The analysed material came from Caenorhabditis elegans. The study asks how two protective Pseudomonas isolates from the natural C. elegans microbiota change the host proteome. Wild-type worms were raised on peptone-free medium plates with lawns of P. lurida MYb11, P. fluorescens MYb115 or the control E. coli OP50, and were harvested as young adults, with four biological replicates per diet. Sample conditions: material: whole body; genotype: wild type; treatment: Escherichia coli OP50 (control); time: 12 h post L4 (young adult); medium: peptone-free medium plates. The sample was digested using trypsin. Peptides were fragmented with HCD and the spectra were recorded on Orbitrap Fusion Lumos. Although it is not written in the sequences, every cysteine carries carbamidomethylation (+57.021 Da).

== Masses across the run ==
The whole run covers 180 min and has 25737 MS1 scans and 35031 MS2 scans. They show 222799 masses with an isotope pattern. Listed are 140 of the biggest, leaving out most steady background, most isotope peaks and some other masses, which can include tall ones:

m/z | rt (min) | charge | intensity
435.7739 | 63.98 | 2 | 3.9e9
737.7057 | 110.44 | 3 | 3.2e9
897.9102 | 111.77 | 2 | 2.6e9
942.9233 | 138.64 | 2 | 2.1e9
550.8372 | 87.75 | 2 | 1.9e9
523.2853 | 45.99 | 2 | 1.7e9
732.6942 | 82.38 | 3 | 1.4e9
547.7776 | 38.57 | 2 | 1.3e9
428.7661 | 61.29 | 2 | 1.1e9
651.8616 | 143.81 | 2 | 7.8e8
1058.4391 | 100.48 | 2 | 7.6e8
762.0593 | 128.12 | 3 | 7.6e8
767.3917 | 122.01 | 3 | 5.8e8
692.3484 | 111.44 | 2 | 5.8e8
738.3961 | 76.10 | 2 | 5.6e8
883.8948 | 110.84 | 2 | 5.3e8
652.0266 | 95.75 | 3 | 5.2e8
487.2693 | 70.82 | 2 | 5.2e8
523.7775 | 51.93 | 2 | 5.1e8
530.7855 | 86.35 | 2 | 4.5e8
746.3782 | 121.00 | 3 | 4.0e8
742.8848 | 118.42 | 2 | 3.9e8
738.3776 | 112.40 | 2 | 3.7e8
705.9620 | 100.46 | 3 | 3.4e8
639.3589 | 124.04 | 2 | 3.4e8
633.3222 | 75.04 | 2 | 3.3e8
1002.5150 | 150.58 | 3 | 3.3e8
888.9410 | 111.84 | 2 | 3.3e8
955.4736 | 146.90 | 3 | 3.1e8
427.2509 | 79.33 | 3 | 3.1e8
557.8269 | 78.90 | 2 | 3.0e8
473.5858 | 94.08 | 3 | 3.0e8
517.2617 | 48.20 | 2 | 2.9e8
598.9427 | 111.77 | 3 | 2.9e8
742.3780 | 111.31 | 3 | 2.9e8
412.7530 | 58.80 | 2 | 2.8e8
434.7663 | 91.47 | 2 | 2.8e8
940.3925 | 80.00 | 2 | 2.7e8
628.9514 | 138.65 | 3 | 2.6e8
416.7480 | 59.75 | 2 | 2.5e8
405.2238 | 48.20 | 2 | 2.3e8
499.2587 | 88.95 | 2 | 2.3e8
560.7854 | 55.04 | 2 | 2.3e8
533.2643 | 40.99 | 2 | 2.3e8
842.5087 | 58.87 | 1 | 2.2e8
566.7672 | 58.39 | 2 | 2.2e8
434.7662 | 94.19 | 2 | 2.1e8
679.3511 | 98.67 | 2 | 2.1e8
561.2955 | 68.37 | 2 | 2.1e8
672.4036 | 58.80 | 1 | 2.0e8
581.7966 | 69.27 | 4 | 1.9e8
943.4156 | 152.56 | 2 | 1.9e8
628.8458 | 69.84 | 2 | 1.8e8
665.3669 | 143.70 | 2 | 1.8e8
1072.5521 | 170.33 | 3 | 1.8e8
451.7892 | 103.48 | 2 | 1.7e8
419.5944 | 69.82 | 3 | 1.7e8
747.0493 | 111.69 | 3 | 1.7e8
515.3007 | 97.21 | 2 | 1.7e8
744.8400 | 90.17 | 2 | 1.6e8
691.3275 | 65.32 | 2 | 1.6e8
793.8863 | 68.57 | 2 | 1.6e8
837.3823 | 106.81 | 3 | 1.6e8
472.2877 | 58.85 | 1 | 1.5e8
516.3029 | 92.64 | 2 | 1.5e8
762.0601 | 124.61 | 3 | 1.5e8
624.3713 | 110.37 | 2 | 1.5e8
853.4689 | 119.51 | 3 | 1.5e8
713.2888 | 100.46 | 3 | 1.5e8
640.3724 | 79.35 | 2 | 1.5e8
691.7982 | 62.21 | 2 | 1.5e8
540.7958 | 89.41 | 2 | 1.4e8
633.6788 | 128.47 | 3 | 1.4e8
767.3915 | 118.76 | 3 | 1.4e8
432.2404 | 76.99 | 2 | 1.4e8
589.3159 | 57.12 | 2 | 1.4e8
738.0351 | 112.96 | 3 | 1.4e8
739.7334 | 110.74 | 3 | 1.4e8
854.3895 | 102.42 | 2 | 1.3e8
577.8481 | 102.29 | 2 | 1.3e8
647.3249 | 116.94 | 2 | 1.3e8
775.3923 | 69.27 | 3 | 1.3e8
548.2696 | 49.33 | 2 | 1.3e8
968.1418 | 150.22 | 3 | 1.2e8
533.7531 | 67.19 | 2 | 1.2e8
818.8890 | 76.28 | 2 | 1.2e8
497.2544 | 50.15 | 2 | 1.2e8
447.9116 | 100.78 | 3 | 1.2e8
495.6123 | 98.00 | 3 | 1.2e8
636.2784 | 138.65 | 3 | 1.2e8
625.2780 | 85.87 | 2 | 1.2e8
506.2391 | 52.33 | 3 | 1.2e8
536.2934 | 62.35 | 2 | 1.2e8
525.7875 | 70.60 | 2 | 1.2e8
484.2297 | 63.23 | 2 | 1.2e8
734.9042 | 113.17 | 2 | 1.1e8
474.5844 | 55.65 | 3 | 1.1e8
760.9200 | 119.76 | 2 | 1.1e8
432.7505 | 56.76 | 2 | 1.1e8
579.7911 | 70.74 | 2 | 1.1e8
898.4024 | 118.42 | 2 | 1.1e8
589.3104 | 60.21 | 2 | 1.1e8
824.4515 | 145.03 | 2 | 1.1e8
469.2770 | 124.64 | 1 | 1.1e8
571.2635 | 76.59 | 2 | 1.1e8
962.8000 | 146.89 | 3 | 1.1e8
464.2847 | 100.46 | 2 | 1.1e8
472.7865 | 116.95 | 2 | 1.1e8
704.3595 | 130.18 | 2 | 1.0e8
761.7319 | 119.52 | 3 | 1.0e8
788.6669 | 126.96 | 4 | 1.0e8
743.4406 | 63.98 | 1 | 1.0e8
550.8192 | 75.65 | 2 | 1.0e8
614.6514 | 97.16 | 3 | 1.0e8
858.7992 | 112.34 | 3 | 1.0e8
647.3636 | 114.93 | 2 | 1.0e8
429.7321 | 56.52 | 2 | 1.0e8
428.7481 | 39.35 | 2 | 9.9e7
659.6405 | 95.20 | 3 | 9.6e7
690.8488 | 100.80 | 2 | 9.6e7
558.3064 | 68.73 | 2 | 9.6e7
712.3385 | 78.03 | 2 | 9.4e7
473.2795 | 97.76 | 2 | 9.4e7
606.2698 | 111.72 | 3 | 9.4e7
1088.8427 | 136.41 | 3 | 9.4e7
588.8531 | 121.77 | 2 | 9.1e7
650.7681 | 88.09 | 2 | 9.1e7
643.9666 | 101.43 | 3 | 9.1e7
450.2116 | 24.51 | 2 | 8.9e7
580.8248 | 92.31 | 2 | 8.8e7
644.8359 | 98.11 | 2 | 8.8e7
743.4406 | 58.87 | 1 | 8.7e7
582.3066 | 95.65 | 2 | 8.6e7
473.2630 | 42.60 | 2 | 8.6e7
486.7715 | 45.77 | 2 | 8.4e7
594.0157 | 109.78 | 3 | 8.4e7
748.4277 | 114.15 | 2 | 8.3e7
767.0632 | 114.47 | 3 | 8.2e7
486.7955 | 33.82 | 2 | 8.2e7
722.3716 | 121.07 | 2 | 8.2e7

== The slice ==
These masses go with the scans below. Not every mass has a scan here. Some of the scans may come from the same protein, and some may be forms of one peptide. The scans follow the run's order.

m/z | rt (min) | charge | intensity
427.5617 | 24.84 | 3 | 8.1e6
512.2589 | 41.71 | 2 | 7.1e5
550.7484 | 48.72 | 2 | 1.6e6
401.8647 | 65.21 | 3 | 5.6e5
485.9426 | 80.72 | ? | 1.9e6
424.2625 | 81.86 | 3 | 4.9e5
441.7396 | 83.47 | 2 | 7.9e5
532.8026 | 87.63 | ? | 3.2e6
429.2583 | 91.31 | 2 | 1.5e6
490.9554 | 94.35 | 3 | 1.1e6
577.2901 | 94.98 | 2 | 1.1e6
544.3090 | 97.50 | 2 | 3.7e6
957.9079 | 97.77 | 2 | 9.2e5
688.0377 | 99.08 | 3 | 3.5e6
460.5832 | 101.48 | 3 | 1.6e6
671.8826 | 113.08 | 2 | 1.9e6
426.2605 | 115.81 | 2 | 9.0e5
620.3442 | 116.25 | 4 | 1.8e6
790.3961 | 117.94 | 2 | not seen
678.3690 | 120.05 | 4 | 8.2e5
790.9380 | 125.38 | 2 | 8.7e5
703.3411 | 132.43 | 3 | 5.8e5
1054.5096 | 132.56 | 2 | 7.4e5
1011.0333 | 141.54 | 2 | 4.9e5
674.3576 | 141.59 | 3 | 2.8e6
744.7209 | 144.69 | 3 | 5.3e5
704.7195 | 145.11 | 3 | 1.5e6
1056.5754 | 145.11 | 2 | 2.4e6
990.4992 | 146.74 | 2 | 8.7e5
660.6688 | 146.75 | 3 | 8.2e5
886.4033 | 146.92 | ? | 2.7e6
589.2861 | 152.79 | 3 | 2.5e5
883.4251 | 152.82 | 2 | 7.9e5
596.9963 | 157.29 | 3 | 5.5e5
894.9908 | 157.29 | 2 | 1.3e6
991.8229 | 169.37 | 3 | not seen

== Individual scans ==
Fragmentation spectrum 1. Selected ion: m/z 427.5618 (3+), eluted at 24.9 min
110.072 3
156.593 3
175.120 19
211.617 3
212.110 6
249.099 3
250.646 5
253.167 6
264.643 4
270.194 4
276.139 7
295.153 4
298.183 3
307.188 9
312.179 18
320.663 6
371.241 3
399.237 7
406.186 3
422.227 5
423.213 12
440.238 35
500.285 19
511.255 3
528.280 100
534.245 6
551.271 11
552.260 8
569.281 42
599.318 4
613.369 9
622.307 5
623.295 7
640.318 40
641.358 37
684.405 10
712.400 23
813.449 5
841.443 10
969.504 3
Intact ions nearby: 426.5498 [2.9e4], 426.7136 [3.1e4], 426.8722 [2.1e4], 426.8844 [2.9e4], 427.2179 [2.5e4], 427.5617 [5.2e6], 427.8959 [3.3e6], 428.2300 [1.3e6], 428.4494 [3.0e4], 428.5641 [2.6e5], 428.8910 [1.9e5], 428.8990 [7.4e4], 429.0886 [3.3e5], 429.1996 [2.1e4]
Likeliest peptide: VVERVEEQHR [about even, 40%]; else VVERVEEHQR [less likely, 25%]
Two adjacent residues could be the other way round.
Peaks accounted for, taking the likeliest candidate: 110.072 immonium H; 156.593 y2^2; 175.120 y1; 212.110 y3-NH3^2; 276.139 y4-H2O^2; 295.153 y2-NH3; 312.179 y2; 422.227 y3-H2O; 423.213 y3-NH3; 440.238 y3; 551.271 y4-H2O; 552.260 y4-NH3; 569.281 y4; 684.405 a6; 712.400 b6; 813.449 a7; 841.443 b7; 969.504 b8

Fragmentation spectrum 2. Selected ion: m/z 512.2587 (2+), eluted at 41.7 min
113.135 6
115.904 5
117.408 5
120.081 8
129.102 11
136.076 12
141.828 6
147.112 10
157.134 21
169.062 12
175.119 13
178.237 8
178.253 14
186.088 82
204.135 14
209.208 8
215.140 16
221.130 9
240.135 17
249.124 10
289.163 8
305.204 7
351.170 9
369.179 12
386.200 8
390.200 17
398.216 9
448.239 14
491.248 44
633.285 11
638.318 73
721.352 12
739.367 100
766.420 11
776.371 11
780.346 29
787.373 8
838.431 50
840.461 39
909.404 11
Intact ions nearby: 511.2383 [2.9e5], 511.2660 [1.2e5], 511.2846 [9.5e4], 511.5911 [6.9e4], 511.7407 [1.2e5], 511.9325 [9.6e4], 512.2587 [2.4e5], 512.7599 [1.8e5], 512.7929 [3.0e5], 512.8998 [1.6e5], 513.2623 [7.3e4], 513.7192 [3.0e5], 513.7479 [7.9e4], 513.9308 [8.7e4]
Likeliest peptide: ANVTFTGEGK [almost certain, 99%]
Peaks accounted for: 120.081 immonium F; 129.102 y1-H2O; 147.112 y1; 169.062 b2-NH3; 186.088 b2; 204.135 y2; 221.130 int TF-CO; 249.124 int TF; 369.179 b4-NH3; 386.200 b4; 390.200 y4; 491.248 y5; 638.318 y6; 721.352 y7-H2O; 739.367 y7; 838.431 y8

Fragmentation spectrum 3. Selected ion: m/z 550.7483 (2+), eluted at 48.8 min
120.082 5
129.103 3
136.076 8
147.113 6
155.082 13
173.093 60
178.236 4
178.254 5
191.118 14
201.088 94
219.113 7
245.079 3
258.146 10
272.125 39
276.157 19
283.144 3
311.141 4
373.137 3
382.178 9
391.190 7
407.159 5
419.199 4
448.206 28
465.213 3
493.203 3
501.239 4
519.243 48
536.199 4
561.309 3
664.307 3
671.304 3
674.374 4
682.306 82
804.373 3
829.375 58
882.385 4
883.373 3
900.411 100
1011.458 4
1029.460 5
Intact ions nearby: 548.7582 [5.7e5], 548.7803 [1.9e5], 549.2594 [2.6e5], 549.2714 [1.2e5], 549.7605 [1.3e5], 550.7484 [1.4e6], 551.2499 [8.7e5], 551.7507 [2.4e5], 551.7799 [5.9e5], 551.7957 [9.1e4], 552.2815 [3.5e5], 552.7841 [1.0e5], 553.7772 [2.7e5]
Likeliest peptide: AEAFYAGDEK [almost certain, 99%]
Peaks accounted for: 120.082 immonium F; 129.103 y1-H2O; 136.076 immonium Y; 147.113 y1; 173.093 a2; 191.118 int AF-CO; 201.088 b2; 219.113 int AF; 245.079 int DE; 258.146 y2-H2O; 272.125 b3; 276.157 y2; 283.144 int FY-CO; 311.141 int FY; 373.137 int AGDE; 382.178 int AFY; 407.159 int YAGD; 419.199 b4; 448.206 y4; 519.243 y5; 682.306 y6; 829.375 y7; 900.411 y8; 1029.460 y9

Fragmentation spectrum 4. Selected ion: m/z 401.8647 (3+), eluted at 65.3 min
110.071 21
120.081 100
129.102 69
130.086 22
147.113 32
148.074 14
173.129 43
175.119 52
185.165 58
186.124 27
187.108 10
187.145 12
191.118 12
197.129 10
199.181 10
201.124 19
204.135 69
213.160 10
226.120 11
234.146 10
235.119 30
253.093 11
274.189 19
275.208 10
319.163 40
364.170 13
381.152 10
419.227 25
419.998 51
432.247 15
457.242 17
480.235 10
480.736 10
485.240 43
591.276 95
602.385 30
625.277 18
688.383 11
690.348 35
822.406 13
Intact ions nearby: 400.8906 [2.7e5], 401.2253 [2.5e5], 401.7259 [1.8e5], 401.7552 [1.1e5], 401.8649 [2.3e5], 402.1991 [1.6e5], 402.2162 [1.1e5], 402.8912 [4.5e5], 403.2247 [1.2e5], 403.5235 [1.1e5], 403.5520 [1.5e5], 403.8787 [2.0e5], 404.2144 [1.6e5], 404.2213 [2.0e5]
Likeliest peptide: FPHDQFIDGK [almost certain, 99%]
Peaks accounted for: 110.071 immonium H; 120.081 immonium F; 129.102 y1-H2O; 130.086 y1-NH3; 147.113 y1; 186.124 y2-H2O; 187.108 y2-NH3; 204.135 y2; 319.163 y3; 381.152 int HDQ; 432.247 y4; 480.235 y8^2; 480.736 y8^2 iso1; 625.277 b5; 690.348 y6-NH3; 822.406 y7

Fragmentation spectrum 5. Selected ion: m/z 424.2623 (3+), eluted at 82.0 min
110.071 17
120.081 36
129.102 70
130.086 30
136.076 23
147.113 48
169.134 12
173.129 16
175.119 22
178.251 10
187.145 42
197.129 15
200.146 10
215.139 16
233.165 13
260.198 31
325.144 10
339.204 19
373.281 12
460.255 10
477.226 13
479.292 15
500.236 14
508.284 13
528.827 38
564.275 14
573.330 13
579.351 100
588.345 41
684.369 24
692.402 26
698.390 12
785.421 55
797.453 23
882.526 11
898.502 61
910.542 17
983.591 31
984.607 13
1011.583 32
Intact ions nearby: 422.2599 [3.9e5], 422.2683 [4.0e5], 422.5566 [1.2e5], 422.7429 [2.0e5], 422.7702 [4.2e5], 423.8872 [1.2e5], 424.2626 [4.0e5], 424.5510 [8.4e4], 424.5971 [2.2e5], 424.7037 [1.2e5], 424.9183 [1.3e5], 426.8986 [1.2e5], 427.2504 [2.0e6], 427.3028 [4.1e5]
Likeliest peptide: ITVIRGEELLK [highly likely, 95%]
Peaks accounted for: 129.102 y1-H2O; 130.086 y1-NH3; 147.113 y1; 187.145 y3^2; 197.129 b2-H2O; 215.139 b2; 260.198 y2; 373.281 y3; 479.292 y8^2; 528.827 y9^2; 579.351 y10^2; 898.502 b8; 983.591 a9; 1011.583 b9

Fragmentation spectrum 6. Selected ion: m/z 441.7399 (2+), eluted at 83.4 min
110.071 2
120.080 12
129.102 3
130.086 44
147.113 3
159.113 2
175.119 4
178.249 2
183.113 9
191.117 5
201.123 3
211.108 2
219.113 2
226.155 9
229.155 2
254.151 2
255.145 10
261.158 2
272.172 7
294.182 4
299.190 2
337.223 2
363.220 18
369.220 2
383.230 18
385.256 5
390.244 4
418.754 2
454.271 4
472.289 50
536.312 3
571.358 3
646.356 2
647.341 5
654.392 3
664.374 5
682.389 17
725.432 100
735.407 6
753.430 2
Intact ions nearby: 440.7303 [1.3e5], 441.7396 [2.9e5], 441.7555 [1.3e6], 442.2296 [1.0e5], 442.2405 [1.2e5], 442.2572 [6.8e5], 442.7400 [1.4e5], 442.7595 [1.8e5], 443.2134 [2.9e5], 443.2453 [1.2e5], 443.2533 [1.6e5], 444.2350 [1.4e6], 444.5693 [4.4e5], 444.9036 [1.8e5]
Likeliest peptide: FAQLEFK [almost certain, 99%]
Peaks accounted for: 120.080 immonium F; 129.102 y1-H2O; 130.086 y1-NH3; 147.113 y1; 191.117 a2; 219.113 b2; 294.182 y2; 536.312 y4; 646.356 y5-H2O; 647.341 y5-NH3; 664.374 y5; 735.407 y6

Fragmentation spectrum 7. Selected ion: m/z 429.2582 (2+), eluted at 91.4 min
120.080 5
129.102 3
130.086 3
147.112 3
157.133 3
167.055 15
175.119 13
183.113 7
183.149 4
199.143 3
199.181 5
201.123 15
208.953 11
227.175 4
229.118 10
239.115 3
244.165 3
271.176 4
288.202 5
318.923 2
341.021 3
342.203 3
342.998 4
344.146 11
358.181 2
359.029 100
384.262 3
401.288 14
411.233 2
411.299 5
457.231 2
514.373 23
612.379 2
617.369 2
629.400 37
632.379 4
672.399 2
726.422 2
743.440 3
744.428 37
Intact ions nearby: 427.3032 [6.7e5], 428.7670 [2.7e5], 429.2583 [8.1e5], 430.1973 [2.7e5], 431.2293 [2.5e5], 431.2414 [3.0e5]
Likeliest peptide: LDDILIR [highly likely, 90%]; else IDDLIIR [less likely, 10%]
Leucine and isoleucine cannot be told apart here.
Peaks accounted for, taking the likeliest candidate: 175.119 y1; 199.181 int IL-CO; 201.123 a2; 227.175 int IL; 229.118 b2; 271.176 y2-NH3; 288.202 y2; 342.203 int DIL; 344.146 b3; 384.262 y3-NH3; 401.288 y3; 457.231 b4; 514.373 y4; 612.379 y5-NH3; 629.400 y5; 726.422 y6-H2O; 744.428 y6

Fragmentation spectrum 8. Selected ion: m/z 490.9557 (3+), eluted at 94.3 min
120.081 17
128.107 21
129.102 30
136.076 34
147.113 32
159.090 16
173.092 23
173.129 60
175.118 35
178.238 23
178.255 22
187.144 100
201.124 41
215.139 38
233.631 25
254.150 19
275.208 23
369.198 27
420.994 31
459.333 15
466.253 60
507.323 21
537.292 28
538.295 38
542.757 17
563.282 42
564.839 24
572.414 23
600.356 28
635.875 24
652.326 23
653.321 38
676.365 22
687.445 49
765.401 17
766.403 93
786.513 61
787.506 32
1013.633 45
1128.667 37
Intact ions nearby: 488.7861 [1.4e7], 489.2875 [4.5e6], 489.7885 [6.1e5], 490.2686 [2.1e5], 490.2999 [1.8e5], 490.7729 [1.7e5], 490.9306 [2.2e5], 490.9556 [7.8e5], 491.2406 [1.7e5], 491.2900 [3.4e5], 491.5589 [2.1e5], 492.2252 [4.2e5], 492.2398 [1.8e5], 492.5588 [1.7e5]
Likeliest peptide: VTAADGGIVDLALKK [almost certain, 99%]
Peaks accounted for: 129.102 y1-H2O; 147.113 y1; 173.092 int TA; 173.129 a2; 201.124 b2; 254.150 b3-H2O; 275.208 y2; 459.333 y4; 507.323 y10^2; 564.839 y11^2; 572.414 y5; 600.356 y12^2; 635.875 y13^2; 687.445 y6; 766.403 b9-H2O; 786.513 y7; 1013.633 y10; 1128.667 y11

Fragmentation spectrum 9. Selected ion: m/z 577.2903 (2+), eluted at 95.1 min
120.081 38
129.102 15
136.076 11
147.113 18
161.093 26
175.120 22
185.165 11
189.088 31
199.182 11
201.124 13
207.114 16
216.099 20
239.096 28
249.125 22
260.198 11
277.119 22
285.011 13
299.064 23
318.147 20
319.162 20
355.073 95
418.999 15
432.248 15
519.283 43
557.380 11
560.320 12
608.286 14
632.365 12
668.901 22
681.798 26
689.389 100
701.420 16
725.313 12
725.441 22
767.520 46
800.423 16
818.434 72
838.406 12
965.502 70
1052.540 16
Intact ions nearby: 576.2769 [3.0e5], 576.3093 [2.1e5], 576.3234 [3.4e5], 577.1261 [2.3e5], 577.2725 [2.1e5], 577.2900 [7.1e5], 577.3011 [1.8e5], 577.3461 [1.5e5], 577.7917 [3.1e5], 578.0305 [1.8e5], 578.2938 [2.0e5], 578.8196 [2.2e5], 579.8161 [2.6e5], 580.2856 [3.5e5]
Likeliest peptide: TSFEGISIGDK [almost certain, 99%]
Peaks accounted for: 120.081 immonium F; 129.102 y1-H2O; 147.113 y1; 161.093 a2; 189.088 b2; 201.124 int IS; 249.125 int FE-CO; 277.119 int FE; 318.147 b3-H2O; 319.162 y3; 432.248 y4; 519.283 y5; 632.365 y6; 689.389 y7; 800.423 y8-H2O; 818.434 y8; 965.502 y9; 1052.540 y10

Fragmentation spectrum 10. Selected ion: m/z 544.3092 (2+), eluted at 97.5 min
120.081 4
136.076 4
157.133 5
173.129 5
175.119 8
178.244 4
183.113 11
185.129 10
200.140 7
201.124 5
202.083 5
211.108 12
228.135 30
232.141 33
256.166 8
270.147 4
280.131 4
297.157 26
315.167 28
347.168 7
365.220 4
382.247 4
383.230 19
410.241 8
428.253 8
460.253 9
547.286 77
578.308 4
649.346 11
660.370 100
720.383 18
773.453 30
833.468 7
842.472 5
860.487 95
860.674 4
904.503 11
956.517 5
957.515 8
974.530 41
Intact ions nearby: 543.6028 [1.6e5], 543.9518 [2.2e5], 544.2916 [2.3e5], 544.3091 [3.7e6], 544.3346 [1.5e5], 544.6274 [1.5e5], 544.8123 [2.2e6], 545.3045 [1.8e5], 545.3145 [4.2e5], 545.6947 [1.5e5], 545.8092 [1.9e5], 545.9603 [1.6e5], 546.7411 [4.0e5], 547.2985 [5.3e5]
Likeliest peptide: INSLLSIDGR [almost certain, 99%]
Peaks accounted for: 173.129 int SL-CO; 175.119 y1; 183.113 int SL-H2O; 200.140 a2; 201.124 int SL; 202.083 int NS; 211.108 b2-NH3; 228.135 b2; 232.141 y2; 297.157 b3-H2O; 315.167 b3; 347.168 y3; 410.241 b4-H2O; 428.253 b4; 460.253 y4; 547.286 y5; 660.370 y6; 773.453 y7; 842.472 y8-H2O; 860.487 y8; 956.517 y9-H2O; 974.530 y9

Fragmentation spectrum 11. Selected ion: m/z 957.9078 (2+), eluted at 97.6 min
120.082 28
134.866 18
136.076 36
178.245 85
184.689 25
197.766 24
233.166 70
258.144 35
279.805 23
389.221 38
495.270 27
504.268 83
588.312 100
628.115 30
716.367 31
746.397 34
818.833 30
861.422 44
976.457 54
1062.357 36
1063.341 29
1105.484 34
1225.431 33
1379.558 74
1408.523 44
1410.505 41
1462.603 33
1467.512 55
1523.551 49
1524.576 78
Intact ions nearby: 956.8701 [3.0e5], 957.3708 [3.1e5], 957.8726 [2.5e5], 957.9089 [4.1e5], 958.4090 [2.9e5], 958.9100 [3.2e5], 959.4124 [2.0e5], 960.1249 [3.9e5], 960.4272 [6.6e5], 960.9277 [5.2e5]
Likeliest peptide: FLQM[Oxidation]CNEDDEIDLEK [almost certain, 99%]
Peaks accounted for: 120.082 immonium F; 233.166 a2; 258.144 y2-H2O; 389.221 b3; 504.268 y4; 746.397 y6; 818.833 y13-H2O^2; 861.422 y7; 976.457 y8; 1105.484 y9; 1379.558 y11; 1462.603 y12-CH4SO

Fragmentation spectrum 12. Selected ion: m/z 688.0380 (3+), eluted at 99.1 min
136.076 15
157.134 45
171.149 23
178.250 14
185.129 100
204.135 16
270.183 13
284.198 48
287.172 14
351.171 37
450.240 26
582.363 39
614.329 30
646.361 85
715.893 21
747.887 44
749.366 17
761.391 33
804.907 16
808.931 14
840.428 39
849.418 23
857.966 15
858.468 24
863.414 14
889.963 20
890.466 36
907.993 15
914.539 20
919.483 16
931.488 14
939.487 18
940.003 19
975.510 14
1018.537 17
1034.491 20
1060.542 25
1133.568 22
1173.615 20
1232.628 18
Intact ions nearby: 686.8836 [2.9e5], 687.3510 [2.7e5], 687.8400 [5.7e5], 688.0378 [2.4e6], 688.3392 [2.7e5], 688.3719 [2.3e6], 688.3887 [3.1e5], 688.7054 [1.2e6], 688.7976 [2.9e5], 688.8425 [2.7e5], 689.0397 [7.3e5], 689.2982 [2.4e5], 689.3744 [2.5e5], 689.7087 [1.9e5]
Likeliest peptide: IAVVANPSHLEAVDPVVM[Oxidation]GK [almost certain, 99%]
Peaks accounted for: 157.134 a2; 185.129 b2; 204.135 y2; 270.183 int AVV; 284.198 b3; 287.172 y3-CH4SO; 351.171 y3; 450.240 y4; 582.363 y6-CH4SO; 646.361 y6; 715.893 y14-CH4SO^2; 747.887 y14^2; 761.391 y7; 804.907 y15^2; 840.428 y16^2; 857.966 y17-CH4SO^2; 858.468 y17-CH4SO^2 iso1; 889.963 y17^2; 890.466 y17^2 iso1; 931.488 y9; 939.487 y18^2; 1060.542 y10; 1173.615 y11

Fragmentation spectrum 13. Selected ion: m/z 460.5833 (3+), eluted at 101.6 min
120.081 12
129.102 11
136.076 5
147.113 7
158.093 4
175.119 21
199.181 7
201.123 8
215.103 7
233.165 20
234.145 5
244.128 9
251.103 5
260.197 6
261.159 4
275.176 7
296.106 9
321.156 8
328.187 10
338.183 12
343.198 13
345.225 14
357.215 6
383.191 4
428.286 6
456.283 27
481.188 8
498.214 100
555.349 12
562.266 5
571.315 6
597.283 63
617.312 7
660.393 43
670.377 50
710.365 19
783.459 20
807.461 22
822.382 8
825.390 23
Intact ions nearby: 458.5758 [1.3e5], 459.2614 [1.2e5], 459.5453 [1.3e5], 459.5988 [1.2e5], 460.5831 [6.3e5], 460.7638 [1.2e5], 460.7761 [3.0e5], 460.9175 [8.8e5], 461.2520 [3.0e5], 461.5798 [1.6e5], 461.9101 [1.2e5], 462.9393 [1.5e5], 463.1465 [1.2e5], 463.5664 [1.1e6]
Likeliest peptide: KDVIVDLVCYR [almost certain, 99%]
Peaks accounted for: 136.076 immonium Y; 158.093 y1-NH3; 175.119 y1; 215.103 int DV; 244.128 b2; 321.156 y2-NH3; 328.187 int DVI; 338.183 y2; 343.198 b3; 428.286 a4; 456.283 b4; 481.188 y3-NH3; 498.214 y3; 555.349 b5; 597.283 y4; 617.312 y10-H2O^2; 670.377 b6; 710.365 y5; 783.459 b7; 825.390 y6

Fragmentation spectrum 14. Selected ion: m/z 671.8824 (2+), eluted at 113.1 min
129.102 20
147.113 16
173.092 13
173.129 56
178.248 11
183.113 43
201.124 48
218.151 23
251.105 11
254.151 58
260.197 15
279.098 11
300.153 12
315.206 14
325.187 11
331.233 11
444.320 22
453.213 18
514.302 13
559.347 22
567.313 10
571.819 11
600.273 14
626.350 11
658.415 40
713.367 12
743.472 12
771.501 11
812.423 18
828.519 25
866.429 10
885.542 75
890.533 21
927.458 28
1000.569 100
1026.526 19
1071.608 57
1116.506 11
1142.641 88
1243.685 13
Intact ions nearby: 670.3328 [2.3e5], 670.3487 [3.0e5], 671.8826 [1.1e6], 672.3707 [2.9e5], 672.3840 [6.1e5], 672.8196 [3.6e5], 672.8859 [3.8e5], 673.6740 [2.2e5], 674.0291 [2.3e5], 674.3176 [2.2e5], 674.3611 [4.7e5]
Relative to scan 8, this peptide measures about 128.10 Da lighter. The peaks in common include scan 8's b2 and y1. Moved by the same mass: that scan's y4 to 331.233 (y3 here), y5 to 444.320 (y4 here), y6 to 559.347 (y5 here), y7 to 658.415 (y6 here), y10 to 885.542 (y9 here).
Likeliest peptide: VTAADGGIVDLALK [almost certain, 99%]
Peaks accounted for: 129.102 y1-H2O; 147.113 y1; 173.092 int TA; 173.129 a2; 183.113 b2-H2O; 201.124 b2; 254.151 b3-H2O; 260.197 y2; 300.153 int DLA; 325.187 b4-H2O; 331.233 y3; 444.320 y4; 559.347 y5; 571.819 y12^2; 658.415 y6; 771.501 y7; 828.519 y8; 885.542 y9; 1000.569 y10; 1071.608 y11; 1142.641 y12; 1243.685 y13

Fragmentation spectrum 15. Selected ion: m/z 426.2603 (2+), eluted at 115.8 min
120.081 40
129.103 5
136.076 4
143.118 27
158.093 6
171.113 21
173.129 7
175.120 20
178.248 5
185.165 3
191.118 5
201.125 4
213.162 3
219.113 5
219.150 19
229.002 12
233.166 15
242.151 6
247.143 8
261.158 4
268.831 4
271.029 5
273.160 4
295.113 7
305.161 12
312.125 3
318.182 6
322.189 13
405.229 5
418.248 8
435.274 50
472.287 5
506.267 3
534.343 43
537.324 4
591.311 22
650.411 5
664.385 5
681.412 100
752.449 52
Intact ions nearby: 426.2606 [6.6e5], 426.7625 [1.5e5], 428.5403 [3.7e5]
Likeliest peptide: VAFVLFR [almost certain, 99%]
Peaks accounted for: 120.081 immonium F; 143.118 a2; 158.093 y1-NH3; 171.113 b2; 175.120 y1; 185.165 int VL-CO; 191.118 int AF-CO; 213.162 int VL; 219.113 int AF; 219.150 int FV-CO; 233.166 int LF-CO; 247.143 int FV; 261.158 int LF; 305.161 y2-NH3; 318.182 b3; 322.189 y2; 418.248 y3-NH3; 435.274 y3; 534.343 y4; 664.385 y5-NH3; 681.412 y5; 752.449 y6

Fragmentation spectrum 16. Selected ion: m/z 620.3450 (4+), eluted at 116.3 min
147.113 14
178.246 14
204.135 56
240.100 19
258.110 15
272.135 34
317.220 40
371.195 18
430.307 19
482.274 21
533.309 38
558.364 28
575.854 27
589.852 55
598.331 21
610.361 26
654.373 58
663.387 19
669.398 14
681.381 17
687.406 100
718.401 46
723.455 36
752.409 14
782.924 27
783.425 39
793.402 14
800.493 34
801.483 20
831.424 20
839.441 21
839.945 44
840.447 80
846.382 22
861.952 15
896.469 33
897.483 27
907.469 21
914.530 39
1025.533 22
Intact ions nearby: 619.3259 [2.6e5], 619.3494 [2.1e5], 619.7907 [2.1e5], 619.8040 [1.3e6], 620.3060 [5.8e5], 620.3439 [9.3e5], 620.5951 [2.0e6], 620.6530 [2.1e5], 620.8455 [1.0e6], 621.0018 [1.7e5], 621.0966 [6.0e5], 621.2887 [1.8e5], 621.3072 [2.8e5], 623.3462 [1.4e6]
Likeliest peptide: RDPLKLPSTGIEQENIEQIIGK [almost certain, 99%]
Peaks accounted for: 147.113 y1; 204.135 y2; 240.100 int EQ-H2O; 258.110 int EQ; 272.135 b2; 317.220 y3; 371.195 int IEQ; 430.307 y4; 482.274 b4; 533.309 b10^2; 558.364 y5; 589.852 b11^2; 654.373 b12^2; 669.398 y6-H2O; 687.406 y6; 718.401 b13^2; 723.455 b6; 782.924 b14^2; 783.425 b14^2 iso1; 800.493 y7; 831.424 b15-NH3^2; 839.945 b15^2; 840.447 b15^2 iso1; 914.530 y8

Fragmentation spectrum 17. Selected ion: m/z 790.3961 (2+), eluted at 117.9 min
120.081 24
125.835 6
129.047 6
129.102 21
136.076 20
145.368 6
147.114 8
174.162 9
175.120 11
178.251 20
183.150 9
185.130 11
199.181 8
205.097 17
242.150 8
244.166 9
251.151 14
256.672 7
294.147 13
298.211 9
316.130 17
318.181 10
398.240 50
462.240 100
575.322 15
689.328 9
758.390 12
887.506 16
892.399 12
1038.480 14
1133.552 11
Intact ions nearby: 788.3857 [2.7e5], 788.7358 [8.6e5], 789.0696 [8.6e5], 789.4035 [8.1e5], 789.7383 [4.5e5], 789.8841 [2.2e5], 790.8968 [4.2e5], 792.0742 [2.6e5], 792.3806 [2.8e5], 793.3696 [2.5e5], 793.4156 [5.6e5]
Likeliest peptide: FGLEGCEVLIPAM[Oxidation]K [almost certain, 99%]
Peaks accounted for: 120.081 immonium F; 129.102 y1-H2O; 147.114 y1; 205.097 b2; 294.147 y2; 316.130 int PAM[Oxidation]; 318.181 b3; 398.240 y4-CH4SO; 462.240 y4; 575.322 y5; 892.399 b8; 1133.552 y10

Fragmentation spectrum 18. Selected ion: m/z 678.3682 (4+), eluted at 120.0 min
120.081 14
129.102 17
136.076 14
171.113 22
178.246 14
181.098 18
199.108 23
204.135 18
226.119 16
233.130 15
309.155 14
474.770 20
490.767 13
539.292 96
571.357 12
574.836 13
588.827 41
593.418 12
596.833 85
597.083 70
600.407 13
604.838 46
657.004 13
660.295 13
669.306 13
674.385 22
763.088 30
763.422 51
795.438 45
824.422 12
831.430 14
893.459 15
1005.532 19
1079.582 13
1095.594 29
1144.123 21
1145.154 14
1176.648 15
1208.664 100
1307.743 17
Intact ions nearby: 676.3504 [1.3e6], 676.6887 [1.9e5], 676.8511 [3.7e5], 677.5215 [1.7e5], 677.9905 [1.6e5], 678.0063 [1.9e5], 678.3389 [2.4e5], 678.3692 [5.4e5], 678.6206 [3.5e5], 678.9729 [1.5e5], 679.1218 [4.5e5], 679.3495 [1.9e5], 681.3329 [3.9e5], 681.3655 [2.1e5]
Likeliest peptide: AGPTPPAFVVLSHEVPGSTEHIALVGK [highly likely, 90%]
Peaks accounted for: 120.081 immonium F; 129.102 y1-H2O; 204.135 y2; 226.119 b3; 309.155 b4-H2O; 600.407 y6; 604.838 y12^2; 763.088 y22^3; 763.422 y22^3 iso1; 795.438 y23^3; 1095.594 y21^2; 1144.123 y22^2; 1208.664 y12; 1307.743 y13

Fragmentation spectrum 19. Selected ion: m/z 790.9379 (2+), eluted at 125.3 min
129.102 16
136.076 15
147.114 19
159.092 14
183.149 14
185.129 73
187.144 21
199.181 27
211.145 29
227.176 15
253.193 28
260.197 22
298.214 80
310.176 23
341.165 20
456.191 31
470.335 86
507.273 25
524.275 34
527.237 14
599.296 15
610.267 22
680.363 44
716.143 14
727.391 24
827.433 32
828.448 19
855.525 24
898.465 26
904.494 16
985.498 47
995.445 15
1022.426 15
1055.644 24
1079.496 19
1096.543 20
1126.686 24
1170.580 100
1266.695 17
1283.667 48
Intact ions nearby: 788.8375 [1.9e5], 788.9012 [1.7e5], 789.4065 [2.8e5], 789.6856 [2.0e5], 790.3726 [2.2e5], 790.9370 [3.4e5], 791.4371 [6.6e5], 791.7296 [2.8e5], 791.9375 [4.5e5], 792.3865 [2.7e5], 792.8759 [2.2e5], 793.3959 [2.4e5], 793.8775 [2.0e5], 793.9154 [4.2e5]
Likeliest peptide: IAIIGQSAFGVDVYK [almost certain, 99%]
Peaks accounted for: 129.102 y1-H2O; 136.076 immonium Y; 147.114 y1; 185.129 b2; 199.181 int II-CO; 227.176 int II; 298.214 b3; 310.176 y2; 524.275 y4; 680.363 y6; 827.433 y7; 898.465 y8; 985.498 y9; 1096.543 y10-NH3; 1170.580 y11; 1283.667 y12

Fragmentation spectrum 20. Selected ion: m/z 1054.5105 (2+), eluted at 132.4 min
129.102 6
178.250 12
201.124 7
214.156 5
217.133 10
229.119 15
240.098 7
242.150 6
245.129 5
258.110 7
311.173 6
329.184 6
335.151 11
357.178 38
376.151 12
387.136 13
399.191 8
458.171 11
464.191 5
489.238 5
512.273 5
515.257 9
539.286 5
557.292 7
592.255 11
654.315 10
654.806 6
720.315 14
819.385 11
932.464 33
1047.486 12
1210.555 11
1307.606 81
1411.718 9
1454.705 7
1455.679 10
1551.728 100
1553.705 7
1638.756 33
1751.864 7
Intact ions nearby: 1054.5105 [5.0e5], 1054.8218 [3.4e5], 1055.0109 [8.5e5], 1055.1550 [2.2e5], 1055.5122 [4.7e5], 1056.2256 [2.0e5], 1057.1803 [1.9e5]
Likeliest peptide: VEQLSPFPYDLVQQECR [almost certain, 99%]
Peaks accounted for: 201.124 a2; 214.156 int QL-CO; 217.133 int PF-CO; 229.119 b2; 240.098 int EQ-H2O; 242.150 int QL; 245.129 int PF; 258.110 int EQ; 329.184 a3; 335.151 y2; 357.178 b3; 376.151 int PYD; 464.191 y3; 489.238 int PYDL; 539.286 b5-H2O; 557.292 b5; 592.255 y4; 654.315 y10^2; 720.315 y5; 819.385 y6; 932.464 y7; 1047.486 y8; 1210.555 y9; 1307.606 y10; 1551.728 y12; 1638.756 y13; 1751.864 y14

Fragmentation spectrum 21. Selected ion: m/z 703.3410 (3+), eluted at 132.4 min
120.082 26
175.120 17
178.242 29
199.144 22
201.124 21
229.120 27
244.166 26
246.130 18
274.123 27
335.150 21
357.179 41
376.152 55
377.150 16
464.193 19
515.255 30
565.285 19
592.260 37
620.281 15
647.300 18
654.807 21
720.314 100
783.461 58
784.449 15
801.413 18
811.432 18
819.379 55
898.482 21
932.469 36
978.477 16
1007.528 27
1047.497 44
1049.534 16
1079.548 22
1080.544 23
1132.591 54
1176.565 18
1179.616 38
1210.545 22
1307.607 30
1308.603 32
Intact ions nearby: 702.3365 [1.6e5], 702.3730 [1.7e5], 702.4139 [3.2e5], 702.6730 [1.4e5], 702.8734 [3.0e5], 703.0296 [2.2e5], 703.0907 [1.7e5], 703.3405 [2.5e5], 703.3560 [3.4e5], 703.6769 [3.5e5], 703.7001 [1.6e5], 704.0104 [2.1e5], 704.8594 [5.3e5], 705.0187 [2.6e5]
The same neutral mass as scan 20, in a different charge state and at about the same time. The peaks in common include that scan's y3, y4, y5, y6, y7, y8, y9 and y10.
Likeliest peptide: VEQLSPFPYDLVQQECR [almost certain, 99%]
Peaks accounted for: 120.082 immonium F; 175.120 y1; 201.124 a2; 229.120 b2; 335.150 y2; 357.179 b3; 376.152 int PYD; 464.193 y3; 515.255 y8-H2O^2; 592.260 y4; 720.314 y5; 801.413 b7; 819.379 y6; 898.482 b8; 932.469 y7; 1047.497 y8; 1176.565 b10; 1210.545 y9; 1307.607 y10; 1308.603 y10 iso1

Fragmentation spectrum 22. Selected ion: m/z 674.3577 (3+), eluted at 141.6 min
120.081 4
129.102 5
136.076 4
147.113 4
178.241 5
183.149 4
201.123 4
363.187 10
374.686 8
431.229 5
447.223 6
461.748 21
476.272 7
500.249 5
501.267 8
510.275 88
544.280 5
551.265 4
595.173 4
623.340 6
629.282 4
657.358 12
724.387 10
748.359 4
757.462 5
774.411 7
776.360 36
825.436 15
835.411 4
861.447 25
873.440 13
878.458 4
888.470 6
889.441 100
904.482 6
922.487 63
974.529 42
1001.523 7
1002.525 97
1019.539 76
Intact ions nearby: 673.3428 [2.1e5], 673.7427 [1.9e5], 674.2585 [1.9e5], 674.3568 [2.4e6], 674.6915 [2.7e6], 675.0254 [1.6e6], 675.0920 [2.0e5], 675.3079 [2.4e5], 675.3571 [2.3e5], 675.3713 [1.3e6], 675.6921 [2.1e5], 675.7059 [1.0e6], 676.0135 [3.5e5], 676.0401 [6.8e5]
Likeliest peptide: DLDREFLLPPTTFISEK [almost certain, 99%]
Peaks accounted for: 120.081 immonium F; 129.102 y1-H2O; 147.113 y1; 201.123 a2; 363.187 y3; 447.223 int PTTF; 461.748 y8^2; 476.272 y4; 500.249 b4; 501.267 y9-H2O^2; 510.275 y9^2; 544.280 int PPTTF; 623.340 y5; 657.358 int PPTTFI; 724.387 y6; 748.359 a6; 776.360 b6; 825.436 y7; 861.447 a7; 888.470 y15-NH3^2; 889.441 b7; 904.482 y8-H2O; 922.487 y8; 974.529 a8; 1001.523 y9-H2O; 1002.525 b8; 1019.539 y9

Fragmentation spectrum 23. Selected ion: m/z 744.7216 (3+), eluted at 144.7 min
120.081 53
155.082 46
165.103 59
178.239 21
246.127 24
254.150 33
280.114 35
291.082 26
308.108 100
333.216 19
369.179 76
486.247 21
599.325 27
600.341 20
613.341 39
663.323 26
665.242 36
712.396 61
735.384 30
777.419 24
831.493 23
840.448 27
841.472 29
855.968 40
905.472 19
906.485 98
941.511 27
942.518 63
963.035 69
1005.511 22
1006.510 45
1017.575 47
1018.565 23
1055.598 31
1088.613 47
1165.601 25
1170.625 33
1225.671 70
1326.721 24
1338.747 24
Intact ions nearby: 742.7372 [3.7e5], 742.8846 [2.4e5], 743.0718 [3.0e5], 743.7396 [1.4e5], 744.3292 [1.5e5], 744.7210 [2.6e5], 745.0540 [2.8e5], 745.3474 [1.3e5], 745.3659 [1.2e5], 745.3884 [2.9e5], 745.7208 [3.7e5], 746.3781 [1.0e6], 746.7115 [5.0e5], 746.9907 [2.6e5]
Likeliest peptide: FCITSADVIHAWALNSLSVK [highly likely, 90%]
Peaks accounted for: 120.081 immonium F; 280.114 a2; 308.108 b2; 333.216 y3; 613.341 y11^2; 831.493 y8; 855.968 y16^2; 906.485 y17^2; 963.035 y18^2; 1017.575 y9; 1088.613 y10; 1225.671 y11; 1338.747 y12

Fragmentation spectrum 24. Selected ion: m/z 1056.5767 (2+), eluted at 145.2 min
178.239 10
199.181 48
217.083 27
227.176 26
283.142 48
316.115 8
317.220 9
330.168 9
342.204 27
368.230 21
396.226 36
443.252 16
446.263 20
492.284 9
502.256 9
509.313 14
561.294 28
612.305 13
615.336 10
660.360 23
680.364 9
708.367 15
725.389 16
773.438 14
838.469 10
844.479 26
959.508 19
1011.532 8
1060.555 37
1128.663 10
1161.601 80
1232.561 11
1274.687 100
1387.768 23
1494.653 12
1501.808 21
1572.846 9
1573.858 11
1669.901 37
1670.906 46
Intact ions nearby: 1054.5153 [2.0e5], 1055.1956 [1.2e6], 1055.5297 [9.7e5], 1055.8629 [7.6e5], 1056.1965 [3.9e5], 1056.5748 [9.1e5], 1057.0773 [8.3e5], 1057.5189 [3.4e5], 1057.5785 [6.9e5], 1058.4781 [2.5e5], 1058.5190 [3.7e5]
Likeliest peptide: LIDTPANILTTDALVDEAVK [almost certain, 99%]
Peaks accounted for: 199.181 a2; 217.083 int DT; 227.176 b2; 283.142 int PAN; 316.115 int DEA; 317.220 y3; 330.168 int IDT; 342.204 b3; 396.226 int PANI; 443.252 b4; 446.263 y4; 509.313 int PANIL; 561.294 y5; 660.360 y6; 708.367 b7-NH3; 725.389 b7; 773.438 y7; 838.469 b8; 844.479 y8; 959.508 y9; 1060.555 y10; 1161.601 y11; 1274.687 y12; 1387.768 y13; 1501.808 y14; 1572.846 y15; 1573.858 y15 iso1; 1669.901 y16; 1670.906 y16 iso1

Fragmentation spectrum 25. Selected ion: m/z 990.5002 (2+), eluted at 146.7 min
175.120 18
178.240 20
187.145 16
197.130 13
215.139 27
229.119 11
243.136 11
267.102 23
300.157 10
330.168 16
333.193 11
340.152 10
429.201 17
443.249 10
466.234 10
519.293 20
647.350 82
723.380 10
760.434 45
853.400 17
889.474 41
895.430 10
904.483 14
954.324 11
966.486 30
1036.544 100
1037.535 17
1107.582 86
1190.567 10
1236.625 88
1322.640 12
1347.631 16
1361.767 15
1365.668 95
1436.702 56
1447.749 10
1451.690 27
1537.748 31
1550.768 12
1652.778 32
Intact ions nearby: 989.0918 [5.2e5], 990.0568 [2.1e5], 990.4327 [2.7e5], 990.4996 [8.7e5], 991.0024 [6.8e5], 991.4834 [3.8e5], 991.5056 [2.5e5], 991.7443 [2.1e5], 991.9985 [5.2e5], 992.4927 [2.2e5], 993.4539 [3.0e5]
Likeliest peptide: LTLDTAEEAFEIGASVTGR [almost certain, 99%]
Peaks accounted for: 175.120 y1; 187.145 a2; 197.130 b2-H2O; 215.139 b2; 229.119 int LD; 243.136 int EI; 300.157 int EIG; 330.168 int TLD; 333.193 y3; 443.249 b4; 519.293 y5; 647.350 y7; 760.434 y8; 889.474 y9; 1036.544 y10; 1107.582 y11; 1236.625 y12; 1365.668 y13; 1436.702 y14; 1537.748 y15; 1652.778 y16

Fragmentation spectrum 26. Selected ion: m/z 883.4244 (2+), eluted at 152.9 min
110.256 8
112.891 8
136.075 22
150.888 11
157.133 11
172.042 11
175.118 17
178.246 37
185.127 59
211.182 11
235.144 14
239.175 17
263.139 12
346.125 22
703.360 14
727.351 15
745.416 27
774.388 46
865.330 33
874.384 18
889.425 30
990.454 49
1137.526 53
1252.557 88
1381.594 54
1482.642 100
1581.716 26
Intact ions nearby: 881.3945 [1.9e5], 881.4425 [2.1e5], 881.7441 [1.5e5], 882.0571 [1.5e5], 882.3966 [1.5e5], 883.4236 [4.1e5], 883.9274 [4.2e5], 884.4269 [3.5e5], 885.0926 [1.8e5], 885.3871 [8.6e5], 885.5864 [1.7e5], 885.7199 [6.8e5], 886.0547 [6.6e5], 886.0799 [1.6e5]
Likeliest peptide: IAVTEDFTDAFAYFR [almost certain, 99%]
Peaks accounted for: 136.075 immonium Y; 157.133 a2; 175.118 y1; 185.127 b2; 346.125 int TED; 703.360 y5; 774.388 y6; 889.425 y7; 990.454 y8; 1137.526 y9; 1252.557 y10; 1381.594 y11; 1482.642 y12; 1581.716 y13

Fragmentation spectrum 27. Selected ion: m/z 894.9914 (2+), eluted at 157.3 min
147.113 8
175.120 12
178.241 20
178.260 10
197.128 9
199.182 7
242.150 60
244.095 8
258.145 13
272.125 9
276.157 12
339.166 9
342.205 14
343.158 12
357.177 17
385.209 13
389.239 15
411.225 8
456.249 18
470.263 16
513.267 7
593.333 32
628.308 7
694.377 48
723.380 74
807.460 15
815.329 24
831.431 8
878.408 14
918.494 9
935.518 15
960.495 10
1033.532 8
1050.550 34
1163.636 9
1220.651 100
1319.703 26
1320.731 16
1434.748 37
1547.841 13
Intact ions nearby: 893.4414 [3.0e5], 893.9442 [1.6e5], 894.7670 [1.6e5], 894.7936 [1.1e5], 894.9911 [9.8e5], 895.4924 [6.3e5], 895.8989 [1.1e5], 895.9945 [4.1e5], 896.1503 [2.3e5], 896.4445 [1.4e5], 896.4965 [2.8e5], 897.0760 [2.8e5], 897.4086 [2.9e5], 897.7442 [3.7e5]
Likeliest peptide: GAILDVGLDQITGFIEK [almost certain, 99%]
Peaks accounted for: 147.113 y1; 242.150 b3; 258.145 y2-H2O; 272.125 int DVG; 276.157 y2; 342.205 int ILD; 357.177 int LDQ; 385.209 int LDVG; 389.239 y3; 470.263 b5; 593.333 y5; 694.377 y6; 807.460 y7; 918.494 y8-NH3; 935.518 y8; 1033.532 y9-NH3; 1050.550 y9; 1163.636 y10; 1220.651 y11; 1434.748 y13; 1547.841 y14

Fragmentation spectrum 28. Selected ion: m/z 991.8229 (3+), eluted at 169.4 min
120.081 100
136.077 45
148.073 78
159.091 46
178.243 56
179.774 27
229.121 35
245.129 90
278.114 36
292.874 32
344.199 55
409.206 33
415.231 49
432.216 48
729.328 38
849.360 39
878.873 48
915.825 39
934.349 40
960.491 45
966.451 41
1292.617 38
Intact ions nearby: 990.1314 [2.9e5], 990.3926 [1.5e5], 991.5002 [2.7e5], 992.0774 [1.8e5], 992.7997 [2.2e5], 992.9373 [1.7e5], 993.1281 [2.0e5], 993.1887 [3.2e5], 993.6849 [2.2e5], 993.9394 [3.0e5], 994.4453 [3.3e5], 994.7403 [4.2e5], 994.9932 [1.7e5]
Likeliest peptide: no reliable match

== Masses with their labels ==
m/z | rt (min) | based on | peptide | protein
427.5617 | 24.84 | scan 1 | VVERVEEQHR (only a guess) | -
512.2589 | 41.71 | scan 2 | ANVTFTGEGK | let-716
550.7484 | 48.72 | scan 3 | AEAFYAGDEK | ogdh-1
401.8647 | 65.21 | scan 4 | FPHDQFIDGK | alh-3
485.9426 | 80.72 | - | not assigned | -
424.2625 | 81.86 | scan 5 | ITVIRGEELLK | lap-1
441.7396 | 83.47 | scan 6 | FAQLEFK | let-716
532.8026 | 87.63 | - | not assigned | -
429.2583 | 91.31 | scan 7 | LDDILIR | let-716
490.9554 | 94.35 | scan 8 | VTAADGGIVDLALKK | let-716
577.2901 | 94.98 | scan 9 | TSFEGISIGDK | let-716
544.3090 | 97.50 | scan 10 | INSLLSIDGR | ogdh-1
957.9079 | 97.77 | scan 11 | FLQM[Oxidation]CNEDDEIDLEK | ogdh-1
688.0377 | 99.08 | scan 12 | IAVVANPSHLEAVDPVVM[Oxidation]GK | ogdh-1
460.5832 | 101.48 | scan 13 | KDVIVDLVCYR | ogdh-1
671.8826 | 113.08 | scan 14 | VTAADGGIVDLALK | let-716
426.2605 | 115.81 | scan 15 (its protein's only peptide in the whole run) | VAFVLFR | mrpl-38 (rests on one peptide)
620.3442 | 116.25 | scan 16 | RDPLKLPSTGIEQENIEQIIGK | ogdh-1
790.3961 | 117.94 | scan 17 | FGLEGCEVLIPAM[Oxidation]K | ogdh-1
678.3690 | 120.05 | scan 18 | AGPTPPAFVVLSHEVPGSTEHIALVGK | lap-1
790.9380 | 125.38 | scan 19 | IAIIGQSAFGVDVYK | alh-3
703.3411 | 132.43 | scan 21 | VEQLSPFPYDLVQQECR | ogdh-1
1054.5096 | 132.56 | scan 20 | VEQLSPFPYDLVQQECR | ogdh-1
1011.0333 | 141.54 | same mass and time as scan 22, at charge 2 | DLDREFLLPPTTFISEK | ogdh-1
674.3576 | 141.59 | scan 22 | DLDREFLLPPTTFISEK | ogdh-1
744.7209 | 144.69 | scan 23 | FCITSADVIHAWALNSLSVK | ctc-2
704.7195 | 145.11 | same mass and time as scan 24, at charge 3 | LIDTPANILTTDALVDEAVK | lap-1
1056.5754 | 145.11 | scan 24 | LIDTPANILTTDALVDEAVK | lap-1
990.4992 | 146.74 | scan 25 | LTLDTAEEAFEIGASVTGR | let-716
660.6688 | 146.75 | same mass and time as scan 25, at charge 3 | LTLDTAEEAFEIGASVTGR | let-716
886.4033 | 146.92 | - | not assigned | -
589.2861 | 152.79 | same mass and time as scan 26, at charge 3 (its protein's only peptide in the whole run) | IAVTEDFTDAFAYFR | fnta-1 (rests on one peptide)
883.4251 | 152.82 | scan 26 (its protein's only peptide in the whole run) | IAVTEDFTDAFAYFR | fnta-1 (rests on one peptide)
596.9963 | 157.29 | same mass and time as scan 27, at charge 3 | GAILDVGLDQITGFIEK | let-716
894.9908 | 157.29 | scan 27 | GAILDVGLDQITGFIEK | let-716
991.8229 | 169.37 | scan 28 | not assigned | -

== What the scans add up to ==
- Scans 2, 6, 7, 8, 9, 14, 25 and 27: 8 peptides of rRNA biogenesis protein RRP5 (let-716, Q18038). These scans cover residues 180-196, 329-339, 630-639, 1148-1162, 1182-1200, 1351-1357 and 1636-1642 of its 1743 residues.
- Scans 3, 10, 11, 12, 13, 16, 17, 20, 21 and 22: 9 peptides of 2-oxoglutarate dehydrogenase, mitochondrial (ogdh-1, O61199). These scans cover residues 187-203, 283-296, 372-391, 394-403, 503-513, 600-621, 798-812, 932-948 and 975-984 of its 1029 residues.
- Scans 4 and 19: 2 peptides of 10-formyltetrahydrofolate dehydrogenase (alh-3, G5ECV9). These scans cover residues 3-17 and 426-435 of its 908 residues.
- Scans 5, 18 and 24: 3 peptides of Leucine aminopeptidase 1 (lap-1, P34629). These scans cover residues 176-195, 204-214 and 226-252 of its 491 residues.